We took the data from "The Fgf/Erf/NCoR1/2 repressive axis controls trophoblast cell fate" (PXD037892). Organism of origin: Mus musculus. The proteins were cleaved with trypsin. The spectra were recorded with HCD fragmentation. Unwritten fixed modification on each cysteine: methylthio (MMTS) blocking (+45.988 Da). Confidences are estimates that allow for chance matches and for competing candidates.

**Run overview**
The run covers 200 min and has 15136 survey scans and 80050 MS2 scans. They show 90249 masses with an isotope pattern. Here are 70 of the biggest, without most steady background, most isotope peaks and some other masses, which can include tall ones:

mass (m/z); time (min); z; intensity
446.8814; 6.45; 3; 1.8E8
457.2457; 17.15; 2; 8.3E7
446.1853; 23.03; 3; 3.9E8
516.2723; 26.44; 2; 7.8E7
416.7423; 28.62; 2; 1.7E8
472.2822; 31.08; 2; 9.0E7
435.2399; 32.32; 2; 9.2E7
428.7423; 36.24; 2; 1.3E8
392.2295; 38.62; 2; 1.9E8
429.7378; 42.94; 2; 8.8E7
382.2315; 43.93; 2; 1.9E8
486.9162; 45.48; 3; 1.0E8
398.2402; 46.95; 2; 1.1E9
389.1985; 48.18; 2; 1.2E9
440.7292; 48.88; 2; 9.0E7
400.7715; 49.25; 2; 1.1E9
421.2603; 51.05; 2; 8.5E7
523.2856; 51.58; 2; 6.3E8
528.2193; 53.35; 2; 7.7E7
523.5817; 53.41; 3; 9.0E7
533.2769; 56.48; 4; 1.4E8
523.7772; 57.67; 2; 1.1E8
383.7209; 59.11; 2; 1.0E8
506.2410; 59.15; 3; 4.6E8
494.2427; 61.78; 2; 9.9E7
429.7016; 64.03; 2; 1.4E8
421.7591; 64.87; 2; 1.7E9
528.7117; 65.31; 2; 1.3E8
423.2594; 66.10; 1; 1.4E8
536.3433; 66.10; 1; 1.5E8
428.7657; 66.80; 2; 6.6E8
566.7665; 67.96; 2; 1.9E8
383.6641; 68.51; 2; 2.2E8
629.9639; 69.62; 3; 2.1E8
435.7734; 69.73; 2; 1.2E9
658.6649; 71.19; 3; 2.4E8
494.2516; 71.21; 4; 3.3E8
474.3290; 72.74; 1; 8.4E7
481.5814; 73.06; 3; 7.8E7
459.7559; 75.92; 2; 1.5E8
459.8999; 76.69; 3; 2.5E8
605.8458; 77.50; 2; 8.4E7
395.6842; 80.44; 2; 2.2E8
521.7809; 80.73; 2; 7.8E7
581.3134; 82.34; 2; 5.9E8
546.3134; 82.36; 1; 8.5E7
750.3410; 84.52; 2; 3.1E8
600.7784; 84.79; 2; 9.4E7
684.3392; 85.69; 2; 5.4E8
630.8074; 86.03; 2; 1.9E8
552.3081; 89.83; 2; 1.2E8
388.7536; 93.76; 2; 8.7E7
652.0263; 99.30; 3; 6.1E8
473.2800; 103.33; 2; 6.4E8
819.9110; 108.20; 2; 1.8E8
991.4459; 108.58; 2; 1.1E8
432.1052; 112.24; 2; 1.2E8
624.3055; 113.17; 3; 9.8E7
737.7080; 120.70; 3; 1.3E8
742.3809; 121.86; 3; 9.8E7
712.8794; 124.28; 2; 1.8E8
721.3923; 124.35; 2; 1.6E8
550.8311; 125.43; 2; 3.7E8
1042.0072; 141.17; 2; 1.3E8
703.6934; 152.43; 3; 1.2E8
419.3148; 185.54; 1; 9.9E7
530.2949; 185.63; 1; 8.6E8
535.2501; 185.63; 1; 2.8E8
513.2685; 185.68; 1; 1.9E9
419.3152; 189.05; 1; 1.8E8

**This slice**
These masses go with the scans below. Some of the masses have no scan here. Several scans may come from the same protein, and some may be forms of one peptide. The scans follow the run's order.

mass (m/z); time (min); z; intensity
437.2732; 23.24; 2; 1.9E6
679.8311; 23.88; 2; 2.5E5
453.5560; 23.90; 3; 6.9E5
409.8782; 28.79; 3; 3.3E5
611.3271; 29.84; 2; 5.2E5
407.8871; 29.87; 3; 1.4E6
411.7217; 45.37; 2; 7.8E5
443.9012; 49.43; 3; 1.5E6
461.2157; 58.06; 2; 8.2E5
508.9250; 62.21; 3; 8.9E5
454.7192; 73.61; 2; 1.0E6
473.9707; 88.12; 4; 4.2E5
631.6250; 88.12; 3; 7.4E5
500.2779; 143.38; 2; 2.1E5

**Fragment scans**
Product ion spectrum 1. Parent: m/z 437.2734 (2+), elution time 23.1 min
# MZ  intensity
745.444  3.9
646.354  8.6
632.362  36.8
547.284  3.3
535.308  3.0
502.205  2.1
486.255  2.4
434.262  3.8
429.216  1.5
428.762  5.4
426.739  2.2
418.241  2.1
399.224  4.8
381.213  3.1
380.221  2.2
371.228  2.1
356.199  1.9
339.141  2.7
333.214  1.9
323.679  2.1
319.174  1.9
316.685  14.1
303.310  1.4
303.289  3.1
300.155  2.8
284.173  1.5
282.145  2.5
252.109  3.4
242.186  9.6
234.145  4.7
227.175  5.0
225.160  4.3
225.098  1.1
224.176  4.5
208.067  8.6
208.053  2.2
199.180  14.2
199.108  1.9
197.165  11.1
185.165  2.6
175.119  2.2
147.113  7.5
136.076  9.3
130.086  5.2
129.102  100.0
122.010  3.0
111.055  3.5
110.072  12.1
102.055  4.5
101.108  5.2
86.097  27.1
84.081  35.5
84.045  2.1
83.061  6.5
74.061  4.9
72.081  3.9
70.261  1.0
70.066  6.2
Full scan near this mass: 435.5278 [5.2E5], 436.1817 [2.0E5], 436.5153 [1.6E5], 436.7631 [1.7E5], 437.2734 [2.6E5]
Sequence: KLPTTVSK (high, 99%)
From: Cytoskeleton-associated protein 2 (Ckap2, Q3V1H1)
What each peak is: y1 at 147.113 | y2 at 234.145 | y3 at 333.214 | y4 at 434.262 | y5 at 535.308 | y6 at 632.362 | y6(2+) at 316.685 | y7 at 745.444 | b2 at 242.186 | y1-18 at 129.102 | y1-17 at 130.086 | b2-18 at 224.176 | b2-17 at 225.160 | a1 at 101.108 | prec-17(2+) at 428.762 | int. PTT-18 at 282.145 | int. PTT at 300.155 | int. PTTV at 399.224 | int. PTTVS at 486.255 | immonium P at 70.066 | immonium V at 72.081 | immonium T at 74.061 | immonium K-17 at 84.081 | immonium L/I at 86.097

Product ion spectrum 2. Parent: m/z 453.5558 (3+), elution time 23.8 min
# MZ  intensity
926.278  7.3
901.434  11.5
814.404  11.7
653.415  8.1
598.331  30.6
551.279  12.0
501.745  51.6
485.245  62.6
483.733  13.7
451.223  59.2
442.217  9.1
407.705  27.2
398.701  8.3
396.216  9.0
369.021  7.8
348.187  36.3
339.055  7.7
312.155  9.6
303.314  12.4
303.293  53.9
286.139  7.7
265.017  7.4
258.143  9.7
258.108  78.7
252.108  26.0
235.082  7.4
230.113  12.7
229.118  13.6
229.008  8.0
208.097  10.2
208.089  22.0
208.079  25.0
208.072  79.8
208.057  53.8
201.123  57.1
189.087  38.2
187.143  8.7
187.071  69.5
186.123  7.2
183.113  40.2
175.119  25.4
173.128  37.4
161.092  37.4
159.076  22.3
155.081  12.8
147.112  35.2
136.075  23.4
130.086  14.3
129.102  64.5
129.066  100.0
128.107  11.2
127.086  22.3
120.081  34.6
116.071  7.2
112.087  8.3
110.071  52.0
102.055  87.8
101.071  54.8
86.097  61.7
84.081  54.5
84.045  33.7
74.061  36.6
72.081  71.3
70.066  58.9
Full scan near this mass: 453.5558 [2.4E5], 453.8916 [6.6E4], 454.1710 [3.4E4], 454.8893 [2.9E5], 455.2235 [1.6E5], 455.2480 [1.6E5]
Sequence: AGEVTSSEIHNSK (high, 99%)
From: Cytoskeleton-associated protein 2 (Ckap2, Q3V1H1)
What each peak is: y1 at 147.112 | y1(2+) at 74.061 | y3 at 348.187 | y4 at 485.245 | y5 at 598.331 | y7 at 814.404 | y7(2+) at 407.705 | y8 at 901.434 | y8(2+) at 451.223 | y9(2+) at 501.745 | y10(2+) at 551.279 | b2 at 129.066 | b3 at 258.108 | y1-18 at 129.102 | y1-17 at 130.086 | y7-18(2+) at 398.701 | y8-18(2+) at 442.217 | a2 at 101.071 | a3 at 230.113 | int. GE-28 at 159.076 | int. TS-28 at 161.092 | int. VT-28 at 173.128 | int. VT-18 at 183.113 | int. GE at 187.071 | int. TS at 189.087 | int. VT at 201.123 | int. EV at 229.118 | int. HN at 252.108 | int. GEV at 286.139 | immonium V at 72.081 | immonium E-18 at 84.045 | immonium K-17 at 84.081 | immonium L/I at 86.097 | immonium E at 102.055 | immonium H at 110.071

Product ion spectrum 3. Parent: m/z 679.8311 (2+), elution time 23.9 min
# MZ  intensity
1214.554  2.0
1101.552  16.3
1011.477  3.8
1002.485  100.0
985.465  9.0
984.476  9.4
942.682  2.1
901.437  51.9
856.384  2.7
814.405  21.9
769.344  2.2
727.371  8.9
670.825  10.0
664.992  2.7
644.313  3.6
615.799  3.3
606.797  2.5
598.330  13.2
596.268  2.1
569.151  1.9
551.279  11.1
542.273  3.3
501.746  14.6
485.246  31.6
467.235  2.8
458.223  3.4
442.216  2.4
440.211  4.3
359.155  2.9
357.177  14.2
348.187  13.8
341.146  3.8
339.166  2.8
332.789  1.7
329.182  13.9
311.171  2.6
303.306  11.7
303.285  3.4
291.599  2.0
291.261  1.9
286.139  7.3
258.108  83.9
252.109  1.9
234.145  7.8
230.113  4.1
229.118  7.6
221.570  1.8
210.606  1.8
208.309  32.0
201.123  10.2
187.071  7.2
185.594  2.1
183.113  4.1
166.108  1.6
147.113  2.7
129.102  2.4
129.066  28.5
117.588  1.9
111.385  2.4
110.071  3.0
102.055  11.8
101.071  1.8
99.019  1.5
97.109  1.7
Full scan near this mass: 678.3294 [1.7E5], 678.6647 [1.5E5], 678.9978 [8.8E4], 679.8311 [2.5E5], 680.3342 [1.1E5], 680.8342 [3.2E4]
The same neutral mass as scan 2, at another charge and at about the same time. Recurring here: scan 2's y1, y3, y4, y5, y7, y8, y9(2+) and y10(2+).
Sequence: AGEVTSSEIHNSK (high, 99%)
From: Cytoskeleton-associated protein 2 (Ckap2, Q3V1H1)
What each peak is: y1 at 147.113 | y2 at 234.145 | y3 at 348.187 | y4 at 485.246 | y5 at 598.330 | y6 at 727.371 | y7 at 814.405 | y8 at 901.437 | y9 at 1002.485 | y9(2+) at 501.746 | y10 at 1101.552 | y10(2+) at 551.279 | y11(2+) at 615.799 | y12(2+) at 644.313 | b2 at 129.066 | b3 at 258.108 | b4 at 357.177 | b5 at 458.223 | b10 at 1011.477 | y1-18 at 129.102 | y4-18 at 467.235 | y8-18(2+) at 442.216 | y9-18 at 984.476 | y9-17 at 985.465 | y10-18(2+) at 542.273 | y11-18(2+) at 606.797 | b4-18 at 339.166 | b5-18 at 440.211 | a2 at 101.071 | a3 at 230.113 | a4 at 329.182 | prec-18(2+) at 670.825 | int. VT-18 at 183.113 | int. GE at 187.071 | int. VT at 201.123 | int. EV at 229.118 | int. HN at 252.109 | int. GEV at 286.139 | immonium E at 102.055 | immonium H at 110.071

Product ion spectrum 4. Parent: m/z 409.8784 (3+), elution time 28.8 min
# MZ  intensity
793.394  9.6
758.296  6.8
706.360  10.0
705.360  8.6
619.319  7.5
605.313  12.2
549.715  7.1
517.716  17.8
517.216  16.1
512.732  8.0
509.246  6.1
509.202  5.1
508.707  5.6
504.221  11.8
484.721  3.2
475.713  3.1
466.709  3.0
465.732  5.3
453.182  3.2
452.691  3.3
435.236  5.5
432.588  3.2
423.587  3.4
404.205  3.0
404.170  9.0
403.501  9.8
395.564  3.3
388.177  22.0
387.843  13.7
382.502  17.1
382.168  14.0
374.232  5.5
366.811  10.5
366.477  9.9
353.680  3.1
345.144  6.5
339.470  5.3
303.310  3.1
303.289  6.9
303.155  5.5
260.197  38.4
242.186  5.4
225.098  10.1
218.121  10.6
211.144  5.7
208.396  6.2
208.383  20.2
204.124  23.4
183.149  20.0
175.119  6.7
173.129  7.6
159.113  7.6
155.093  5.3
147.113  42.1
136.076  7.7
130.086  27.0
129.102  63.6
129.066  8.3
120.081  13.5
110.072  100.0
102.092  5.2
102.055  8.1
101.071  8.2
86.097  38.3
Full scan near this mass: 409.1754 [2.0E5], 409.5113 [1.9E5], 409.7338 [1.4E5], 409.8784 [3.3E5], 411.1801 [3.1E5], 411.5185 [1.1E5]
Sequence: PISHSTTEDLK (high, 99%)
From: ESF1 homolog (Esf1, Q3V1V3)
What each peak is: y1 at 147.113 | y2 at 260.197 | y5 at 605.313 | y6 at 706.360 | y6(2+) at 353.680 | y7 at 793.394 | y8(2+) at 465.732 | y9(2+) at 509.246 | b2 at 211.144 | b4 at 435.236 | b4(2+) at 218.121 | b9(2+) at 484.721 | y1-18 at 129.102 | y1-17 at 130.086 | y2-18 at 242.186 | b9-18(2+) at 475.713 | a2 at 183.149 | prec-17(3+) at 404.205 | int. SH at 225.098 | immonium L/I at 86.097 | immonium E at 102.055 | immonium H at 110.072

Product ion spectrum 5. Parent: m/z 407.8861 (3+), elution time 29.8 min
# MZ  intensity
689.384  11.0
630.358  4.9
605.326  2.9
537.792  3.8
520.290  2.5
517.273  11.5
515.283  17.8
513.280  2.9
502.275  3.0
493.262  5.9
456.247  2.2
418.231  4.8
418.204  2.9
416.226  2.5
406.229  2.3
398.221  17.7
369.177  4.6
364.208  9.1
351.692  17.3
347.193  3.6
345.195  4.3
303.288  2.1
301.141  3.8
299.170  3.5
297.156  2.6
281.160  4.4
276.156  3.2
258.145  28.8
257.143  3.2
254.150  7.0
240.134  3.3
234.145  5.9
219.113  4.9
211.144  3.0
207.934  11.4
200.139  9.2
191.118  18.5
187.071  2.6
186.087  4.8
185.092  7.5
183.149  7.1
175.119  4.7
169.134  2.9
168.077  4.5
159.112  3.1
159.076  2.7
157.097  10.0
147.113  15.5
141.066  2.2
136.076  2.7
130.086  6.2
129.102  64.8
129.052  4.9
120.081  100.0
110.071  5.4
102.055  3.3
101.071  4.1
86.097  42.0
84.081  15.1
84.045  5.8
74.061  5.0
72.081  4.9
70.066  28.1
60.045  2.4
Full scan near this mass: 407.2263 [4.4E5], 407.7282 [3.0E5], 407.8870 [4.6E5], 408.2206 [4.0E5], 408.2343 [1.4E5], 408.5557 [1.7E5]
Sequence: FADAKPVSTASK (high, 99%)
From: Cytoskeleton-associated protein 2 (Ckap2, Q3V1H1)
What each peak is: y1 at 147.113 | y1(2+) at 74.061 | y2 at 234.145 | y4 at 406.229 | y5 at 493.262 | y7 at 689.384 | y7(2+) at 345.195 | y10(2+) at 502.275 | y11(2+) at 537.792 | b2 at 219.113 | y1-18 at 129.102 | y1-17 at 130.086 | a2 at 191.118 | int. PVSTA at 456.247 | immonium S at 60.045 | immonium P at 70.066 | immonium V at 72.081 | immonium K-17 at 84.081 | immonium F at 120.081
Apparently also in the isolation window: QGIPAAEK [z=2] - b2 at 186.087 | y2 at 276.156 | b3 at 299.170 | y3 at 347.193 | y4 at 418.231 | y5 at 515.283

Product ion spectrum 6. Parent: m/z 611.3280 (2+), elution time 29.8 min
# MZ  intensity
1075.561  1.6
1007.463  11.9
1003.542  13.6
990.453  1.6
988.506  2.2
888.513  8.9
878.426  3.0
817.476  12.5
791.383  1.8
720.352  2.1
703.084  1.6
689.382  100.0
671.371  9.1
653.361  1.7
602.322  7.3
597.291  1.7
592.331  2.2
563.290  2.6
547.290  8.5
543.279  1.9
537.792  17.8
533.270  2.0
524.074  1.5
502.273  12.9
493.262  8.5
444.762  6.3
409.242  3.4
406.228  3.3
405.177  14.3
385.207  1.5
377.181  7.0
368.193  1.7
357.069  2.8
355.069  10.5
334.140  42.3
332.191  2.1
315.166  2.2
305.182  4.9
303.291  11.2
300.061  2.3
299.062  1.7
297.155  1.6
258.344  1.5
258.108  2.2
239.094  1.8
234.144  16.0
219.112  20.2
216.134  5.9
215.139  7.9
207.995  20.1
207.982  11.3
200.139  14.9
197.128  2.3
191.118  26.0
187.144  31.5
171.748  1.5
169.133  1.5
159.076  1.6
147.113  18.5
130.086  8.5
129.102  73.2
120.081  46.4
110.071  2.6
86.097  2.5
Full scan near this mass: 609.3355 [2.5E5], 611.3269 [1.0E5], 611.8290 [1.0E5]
The same neutral mass as scan 5, at another charge and at about the same time. Shared peaks include that scan's b2, y1, y2, y4, y5, y7, y10(2+) and y11(2+).
Sequence: FADAKPVSTASK (high, 99%)
From: Cytoskeleton-associated protein 2 (Ckap2, Q3V1H1)
What each peak is: y1 at 147.113 | y2 at 234.144 | y3 at 305.182 | y4 at 406.228 | y5 at 493.262 | y6 at 592.331 | y7 at 689.382 | y8 at 817.476 | y8(2+) at 409.242 | y9 at 888.513 | y9(2+) at 444.762 | y10 at 1003.542 | y10(2+) at 502.273 | y11(2+) at 537.792 | b2 at 219.112 | b3 at 334.140 | b4 at 405.177 | b5 at 533.270 | b10 at 988.506 | y1-18 at 129.102 | y1-17 at 130.086 | y2-18 at 216.134 | y7-18 at 671.371 | a2 at 191.118 | a4 at 377.181 | prec-18(2+) at 602.322 | int. AS at 159.076 | int. PV-28 at 169.133 | int. PV at 197.128 | int. AK at 200.139 | int. ADA at 258.108 | int. DAK at 315.166 | int. PVST at 385.207 | int. PVSTAS at 543.279 | immonium F at 120.081

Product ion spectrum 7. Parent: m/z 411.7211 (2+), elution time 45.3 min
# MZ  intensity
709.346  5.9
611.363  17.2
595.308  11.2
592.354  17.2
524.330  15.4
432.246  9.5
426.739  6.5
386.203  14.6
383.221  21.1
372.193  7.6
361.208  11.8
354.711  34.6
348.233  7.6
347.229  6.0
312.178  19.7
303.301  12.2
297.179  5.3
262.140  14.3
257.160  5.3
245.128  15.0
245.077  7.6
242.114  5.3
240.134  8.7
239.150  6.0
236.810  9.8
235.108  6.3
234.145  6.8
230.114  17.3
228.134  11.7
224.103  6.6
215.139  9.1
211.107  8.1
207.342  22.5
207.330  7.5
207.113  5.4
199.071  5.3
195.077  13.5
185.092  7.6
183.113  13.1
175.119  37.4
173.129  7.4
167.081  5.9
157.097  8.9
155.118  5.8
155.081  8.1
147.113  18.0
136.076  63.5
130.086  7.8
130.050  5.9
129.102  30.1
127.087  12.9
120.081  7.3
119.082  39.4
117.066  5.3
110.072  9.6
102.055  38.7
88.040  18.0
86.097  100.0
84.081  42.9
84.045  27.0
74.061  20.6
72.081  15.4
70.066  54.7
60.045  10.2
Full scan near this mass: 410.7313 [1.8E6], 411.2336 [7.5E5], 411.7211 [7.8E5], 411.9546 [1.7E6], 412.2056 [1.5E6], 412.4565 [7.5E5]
Sequence: LNYAVDK (high, 99%)
From: ESF1 homolog (Esf1, Q3V1V3)
What each peak is: y1 at 147.113 | y2 at 262.140 | y3 at 361.208 | y4 at 432.246 | y5 at 595.308 | y6 at 709.346 | b2 at 228.134 | y1-18 at 129.102 | y1-17 at 130.086 | b2-17 at 211.107 | immonium V at 72.081 | immonium K-17 at 84.081 | immonium L/I at 86.097 | immonium D at 88.040 | immonium Y at 136.076

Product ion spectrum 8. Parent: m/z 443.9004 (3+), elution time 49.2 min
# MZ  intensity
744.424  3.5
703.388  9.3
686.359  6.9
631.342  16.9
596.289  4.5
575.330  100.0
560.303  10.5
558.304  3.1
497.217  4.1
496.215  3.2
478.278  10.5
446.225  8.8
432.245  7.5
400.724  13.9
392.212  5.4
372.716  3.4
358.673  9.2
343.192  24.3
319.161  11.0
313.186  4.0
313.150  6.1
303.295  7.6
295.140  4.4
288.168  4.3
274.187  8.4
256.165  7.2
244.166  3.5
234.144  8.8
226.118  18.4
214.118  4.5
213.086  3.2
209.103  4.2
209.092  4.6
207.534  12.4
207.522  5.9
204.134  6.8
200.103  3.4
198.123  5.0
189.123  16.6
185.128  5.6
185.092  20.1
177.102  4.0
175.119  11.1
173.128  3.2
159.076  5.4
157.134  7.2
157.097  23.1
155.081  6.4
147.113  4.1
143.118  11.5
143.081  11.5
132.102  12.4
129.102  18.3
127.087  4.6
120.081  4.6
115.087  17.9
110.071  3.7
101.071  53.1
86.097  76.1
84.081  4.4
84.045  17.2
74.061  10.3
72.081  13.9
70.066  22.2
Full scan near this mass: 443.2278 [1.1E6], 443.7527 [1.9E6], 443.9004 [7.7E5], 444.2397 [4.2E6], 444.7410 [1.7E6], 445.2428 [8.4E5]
Sequence: IKDPDLTTPDSK (fairly high, 90%)
From: Cytoskeleton-associated protein 2 (Ckap2, Q3V1H1)
What each peak is: y1 at 147.113 | y1(2+) at 74.061 | y2 at 234.144 | y4 at 446.225 | b7(2+) at 392.212 | y1-18 at 129.102 | immonium P at 70.066 | immonium K-17 at 84.081 | immonium L/I at 86.097

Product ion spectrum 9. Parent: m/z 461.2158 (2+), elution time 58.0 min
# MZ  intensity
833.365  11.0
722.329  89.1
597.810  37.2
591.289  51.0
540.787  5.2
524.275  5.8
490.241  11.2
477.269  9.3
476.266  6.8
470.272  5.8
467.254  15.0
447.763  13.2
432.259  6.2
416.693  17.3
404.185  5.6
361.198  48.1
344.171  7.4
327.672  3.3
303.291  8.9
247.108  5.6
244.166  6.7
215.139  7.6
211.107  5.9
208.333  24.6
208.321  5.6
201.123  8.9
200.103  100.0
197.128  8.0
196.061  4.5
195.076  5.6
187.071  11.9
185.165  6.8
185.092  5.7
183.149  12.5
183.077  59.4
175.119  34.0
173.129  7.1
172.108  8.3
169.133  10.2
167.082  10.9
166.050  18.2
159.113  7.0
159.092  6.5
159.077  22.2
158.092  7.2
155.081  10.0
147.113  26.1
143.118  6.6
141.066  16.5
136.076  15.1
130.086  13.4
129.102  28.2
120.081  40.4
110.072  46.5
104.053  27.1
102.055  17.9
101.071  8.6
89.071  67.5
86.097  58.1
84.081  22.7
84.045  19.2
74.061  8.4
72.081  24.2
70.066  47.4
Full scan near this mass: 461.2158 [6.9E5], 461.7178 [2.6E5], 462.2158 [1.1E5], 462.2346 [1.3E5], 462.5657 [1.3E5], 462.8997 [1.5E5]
Sequence: AQMTEWR (high, 99%)
From: Cytoskeleton-associated protein 2 (Ckap2, Q3V1H1)
What each peak is: y1 at 175.119 | y2 at 361.198 | y3 at 490.241 | y4 at 591.289 | y5 at 722.329 | b2 at 200.103 | y1-17 at 158.092 | y2-17 at 344.171 | y6-17 at 833.365 | y6-18(2+) at 416.693 | b2-17 at 183.077 | a2 at 172.108 | immonium T at 74.061 | immonium E-18 at 84.045 | immonium Q at 101.071 | immonium E at 102.055 | immonium M at 104.053 | immonium W at 159.092

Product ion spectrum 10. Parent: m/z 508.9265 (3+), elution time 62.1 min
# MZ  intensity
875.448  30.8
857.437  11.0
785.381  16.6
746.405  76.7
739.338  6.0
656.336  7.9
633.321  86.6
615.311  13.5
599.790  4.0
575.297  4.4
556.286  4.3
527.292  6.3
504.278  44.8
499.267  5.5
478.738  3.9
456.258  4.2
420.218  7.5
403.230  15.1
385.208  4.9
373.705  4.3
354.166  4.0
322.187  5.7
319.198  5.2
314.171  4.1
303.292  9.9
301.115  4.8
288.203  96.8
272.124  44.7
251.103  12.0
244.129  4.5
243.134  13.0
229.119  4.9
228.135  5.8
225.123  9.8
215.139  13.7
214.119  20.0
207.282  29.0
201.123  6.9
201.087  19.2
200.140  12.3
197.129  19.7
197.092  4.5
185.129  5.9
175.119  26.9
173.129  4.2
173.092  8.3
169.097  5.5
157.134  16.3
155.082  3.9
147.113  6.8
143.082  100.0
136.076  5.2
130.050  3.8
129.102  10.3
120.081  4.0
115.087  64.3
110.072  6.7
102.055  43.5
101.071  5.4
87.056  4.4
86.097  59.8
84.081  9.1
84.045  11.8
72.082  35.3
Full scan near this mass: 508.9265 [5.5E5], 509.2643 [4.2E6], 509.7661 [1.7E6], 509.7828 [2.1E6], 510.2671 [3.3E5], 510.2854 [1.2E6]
Sequence: VNLGENIEEAHATK (high, 99%)
From: Cytoskeleton-associated protein 2 (Ckap2, Q3V1H1)
What each peak is: y1 at 147.113 | y3 at 319.198 | y4 at 456.258 | y5 at 527.292 | y6 at 656.336 | y7 at 785.381 | y11(2+) at 599.790 | b2 at 214.119 | y1-18 at 129.102 | b2-17 at 197.092 | immonium V at 72.082 | immonium E-18 at 84.045 | immonium K-17 at 84.081 | immonium L/I at 86.097 | immonium N at 87.056 | immonium E at 102.055 | immonium H at 110.072
Apparently also in the isolation window: AAELETDIR [z=2] - b2 at 143.082 | y1 at 175.119 | b3 at 272.124 | y2 at 288.203 | b4 at 385.208 | y3 at 403.230 | y4 at 504.278 | y5 at 633.321 | y6 at 746.405 | y7 at 875.448

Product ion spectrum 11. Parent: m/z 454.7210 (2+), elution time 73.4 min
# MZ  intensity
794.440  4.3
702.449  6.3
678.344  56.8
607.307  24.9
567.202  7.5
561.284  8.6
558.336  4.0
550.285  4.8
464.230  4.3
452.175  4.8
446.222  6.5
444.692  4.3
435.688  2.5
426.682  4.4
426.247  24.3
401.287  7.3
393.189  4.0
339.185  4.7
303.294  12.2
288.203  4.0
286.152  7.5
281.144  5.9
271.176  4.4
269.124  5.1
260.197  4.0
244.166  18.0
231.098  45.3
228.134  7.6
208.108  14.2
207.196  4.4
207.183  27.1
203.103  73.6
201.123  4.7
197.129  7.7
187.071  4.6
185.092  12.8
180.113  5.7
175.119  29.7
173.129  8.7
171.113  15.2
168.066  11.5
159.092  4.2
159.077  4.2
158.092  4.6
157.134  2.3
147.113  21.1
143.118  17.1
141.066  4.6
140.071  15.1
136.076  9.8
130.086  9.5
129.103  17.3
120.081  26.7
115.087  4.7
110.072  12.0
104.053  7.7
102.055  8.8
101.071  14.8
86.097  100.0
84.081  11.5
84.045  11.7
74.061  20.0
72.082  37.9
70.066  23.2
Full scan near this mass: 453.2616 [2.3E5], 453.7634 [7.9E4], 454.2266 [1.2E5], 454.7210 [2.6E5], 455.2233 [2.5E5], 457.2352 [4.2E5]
Sequence: TEAGCIIR (high, 99%)
From: Cytoskeleton-associated protein 2 (Ckap2, Q3V1H1)
What each peak is: y1 at 175.119 | y2 at 288.203 | y3 at 401.287 | y4 at 550.285 | y5 at 607.307 | y6 at 678.344 | b2 at 231.098 | y1-17 at 158.092 | y2-17 at 271.176 | a1 at 74.061 | a2 at 203.103 | immonium E-18 at 84.045 | immonium L/I at 86.097 | immonium E at 102.055

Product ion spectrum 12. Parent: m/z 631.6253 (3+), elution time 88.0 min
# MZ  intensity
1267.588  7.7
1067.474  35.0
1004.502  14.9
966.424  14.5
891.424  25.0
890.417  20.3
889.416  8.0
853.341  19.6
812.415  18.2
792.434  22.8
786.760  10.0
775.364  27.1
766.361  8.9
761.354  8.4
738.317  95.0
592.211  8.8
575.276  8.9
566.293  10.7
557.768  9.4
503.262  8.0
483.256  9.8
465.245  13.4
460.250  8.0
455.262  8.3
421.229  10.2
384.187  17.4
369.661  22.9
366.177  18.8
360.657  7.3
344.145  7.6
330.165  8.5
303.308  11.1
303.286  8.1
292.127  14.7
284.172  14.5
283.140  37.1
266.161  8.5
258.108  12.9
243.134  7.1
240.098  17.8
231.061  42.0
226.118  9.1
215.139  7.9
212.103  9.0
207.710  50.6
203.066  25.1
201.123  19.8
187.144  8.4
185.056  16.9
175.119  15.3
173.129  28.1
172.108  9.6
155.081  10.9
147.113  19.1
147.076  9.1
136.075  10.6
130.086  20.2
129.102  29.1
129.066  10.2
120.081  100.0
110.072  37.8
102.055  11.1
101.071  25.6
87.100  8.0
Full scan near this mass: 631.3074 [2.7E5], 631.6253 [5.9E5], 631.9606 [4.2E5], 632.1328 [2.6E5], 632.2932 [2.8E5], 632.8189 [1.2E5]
Sequence: DDLPGQTVTLDPACHHK (high, 99%)
From: Cytoskeleton-associated protein 2 (Ckap2, Q3V1H1)
What each peak is: y1 at 147.113 | y2 at 284.172 | y3 at 421.229 | y6 at 738.317 | y6(2+) at 369.661 | y7 at 853.341 | y8 at 966.424 | y9 at 1067.474 | y11 at 1267.588 | y14(2+) at 775.364 | y16(2+) at 889.416 | b2 at 231.061 | b3 at 344.145 | y1-18 at 129.102 | y1-17 at 130.086 | y2-18 at 266.161 | y14-18(2+) at 766.361 | a2 at 203.066 | int. PGQ at 283.140 | int. TLD at 330.165 | int. PGQT at 384.187 | int. PGQTV at 483.256 | int. PACHH at 592.211 | immonium Q at 101.071 | immonium H at 110.072

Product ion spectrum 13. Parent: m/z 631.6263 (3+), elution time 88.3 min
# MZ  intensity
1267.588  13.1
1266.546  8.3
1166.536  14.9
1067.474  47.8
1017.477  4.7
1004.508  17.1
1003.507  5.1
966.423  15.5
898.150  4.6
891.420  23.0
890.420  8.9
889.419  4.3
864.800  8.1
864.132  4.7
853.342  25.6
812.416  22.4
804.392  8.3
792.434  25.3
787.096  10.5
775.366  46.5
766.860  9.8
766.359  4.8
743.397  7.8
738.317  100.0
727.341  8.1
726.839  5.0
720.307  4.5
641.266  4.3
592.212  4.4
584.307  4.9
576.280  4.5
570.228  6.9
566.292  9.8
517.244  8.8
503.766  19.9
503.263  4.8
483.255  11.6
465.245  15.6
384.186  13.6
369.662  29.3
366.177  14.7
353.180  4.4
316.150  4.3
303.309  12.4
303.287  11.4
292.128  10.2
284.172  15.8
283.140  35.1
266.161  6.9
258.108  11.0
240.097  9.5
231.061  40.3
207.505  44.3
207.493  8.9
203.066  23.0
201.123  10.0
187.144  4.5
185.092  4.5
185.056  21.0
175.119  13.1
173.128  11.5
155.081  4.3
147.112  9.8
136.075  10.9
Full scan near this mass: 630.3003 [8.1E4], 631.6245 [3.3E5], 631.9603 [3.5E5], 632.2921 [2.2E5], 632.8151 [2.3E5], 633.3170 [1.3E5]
Same precursor as scan 12 and at about the same time. Shared peaks include scan 12's y6, y6(2+), y7, y8, y9, y11, y14(2+) and y16(2+).
Sequence: DDLPGQTVTLDPACHHK (high, 99%)
From: Cytoskeleton-associated protein 2 (Ckap2, Q3V1H1)
What each peak is: y1 at 147.112 | y2 at 284.172 | y4 at 570.228 | y5 at 641.266 | y6 at 738.317 | y6(2+) at 369.662 | y7 at 853.342 | y8 at 966.423 | y9 at 1067.474 | y10 at 1166.536 | y11 at 1267.588 | y13(2+) at 726.839 | y14(2+) at 775.366 | y14(3+) at 517.244 | y16(2+) at 889.419 | b2 at 231.061 | y2-18 at 266.161 | y14-18(2+) at 766.359 | y14-17(2+) at 766.860 | a2 at 203.066 | a3 at 316.150 | int. PG at 155.081 | int. TV-28 at 173.128 | int. TV at 201.123 | int. PGQ at 283.140 | int. PGQT at 384.186 | int. PGQTV at 483.255 | int. PGQTVT at 584.307 | int. PACHH at 592.212 | y13(2+) isotope at 727.341

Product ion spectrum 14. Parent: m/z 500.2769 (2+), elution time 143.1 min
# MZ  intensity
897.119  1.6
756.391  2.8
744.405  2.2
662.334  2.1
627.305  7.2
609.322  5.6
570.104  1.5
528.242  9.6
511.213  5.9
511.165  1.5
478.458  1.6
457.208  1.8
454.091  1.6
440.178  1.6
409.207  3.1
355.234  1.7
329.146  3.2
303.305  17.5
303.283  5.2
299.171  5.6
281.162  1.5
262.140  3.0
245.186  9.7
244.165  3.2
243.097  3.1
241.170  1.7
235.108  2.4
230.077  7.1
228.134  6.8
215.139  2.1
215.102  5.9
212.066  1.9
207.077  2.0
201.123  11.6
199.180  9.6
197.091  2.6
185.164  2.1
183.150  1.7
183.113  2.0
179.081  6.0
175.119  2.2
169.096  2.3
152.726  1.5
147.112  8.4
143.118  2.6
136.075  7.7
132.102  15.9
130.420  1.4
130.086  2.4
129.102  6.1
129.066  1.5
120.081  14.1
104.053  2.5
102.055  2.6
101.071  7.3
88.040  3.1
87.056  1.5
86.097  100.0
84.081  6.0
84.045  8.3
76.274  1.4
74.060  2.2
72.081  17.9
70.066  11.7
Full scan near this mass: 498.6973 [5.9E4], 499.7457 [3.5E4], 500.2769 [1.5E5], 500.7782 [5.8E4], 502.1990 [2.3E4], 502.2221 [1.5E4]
Sequence: DNVQAVQLL (high, 99%)
From: Cytoskeleton-associated protein 2 (Ckap2, Q3V1H1)
What each peak is: y1 at 132.102 | y2 at 245.186 | b2 at 230.077 | b3 at 329.146 | b4 at 457.208 | b5 at 528.242 | b6 at 627.305 | y3-18 at 355.234 | b2-18 at 212.066 | b4-17 at 440.178 | b5-17 at 511.213 | a1 at 88.040 | int. VQ at 228.134 | int. VQA at 299.171 | immonium V at 72.081 | immonium Q-17 at 84.045 | immonium L/I at 86.097 | immonium N at 87.056 | immonium Q at 101.071

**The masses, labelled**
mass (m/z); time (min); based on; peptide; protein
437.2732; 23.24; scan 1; KLPTTVSK; Ckap2
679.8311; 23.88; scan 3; AGEVTSSEIHNSK; Ckap2
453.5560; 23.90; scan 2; AGEVTSSEIHNSK; Ckap2
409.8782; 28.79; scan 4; PISHSTTEDLK; Esf1
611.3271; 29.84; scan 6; FADAKPVSTASK; Ckap2
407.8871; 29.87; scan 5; FADAKPVSTASK; Ckap2
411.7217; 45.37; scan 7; LNYAVDK; Esf1
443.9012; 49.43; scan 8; IKDPDLTTPDSK; Ckap2
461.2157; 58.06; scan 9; AQMTEWR; Ckap2
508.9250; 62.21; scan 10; VNLGENIEEAHATK; Ckap2
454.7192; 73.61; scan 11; TEAGCIIR; Ckap2
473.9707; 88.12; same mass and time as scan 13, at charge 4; DDLPGQTVTLDPACHHK; Ckap2
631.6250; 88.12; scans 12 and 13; DDLPGQTVTLDPACHHK; Ckap2
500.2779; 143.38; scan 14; DNVQAVQLL; Ckap2

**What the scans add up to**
- Scans 1, 2, 3, 5, 6, 8, 9, 10, 11, 12, 13 and 14: 9 peptides of Cytoskeleton-associated protein 2 (Ckap2, Q3V1H1). These scans cover residues 107-128, 132-148, 203-210, 235-246, 358-364, 503-516 and 554-573 of its 664 residues.
- Scans 4 and 7: 2 peptides of ESF1 homolog (Esf1, Q3V1V3). These scans cover residues 49-55 and 59-69 of its 845 residues.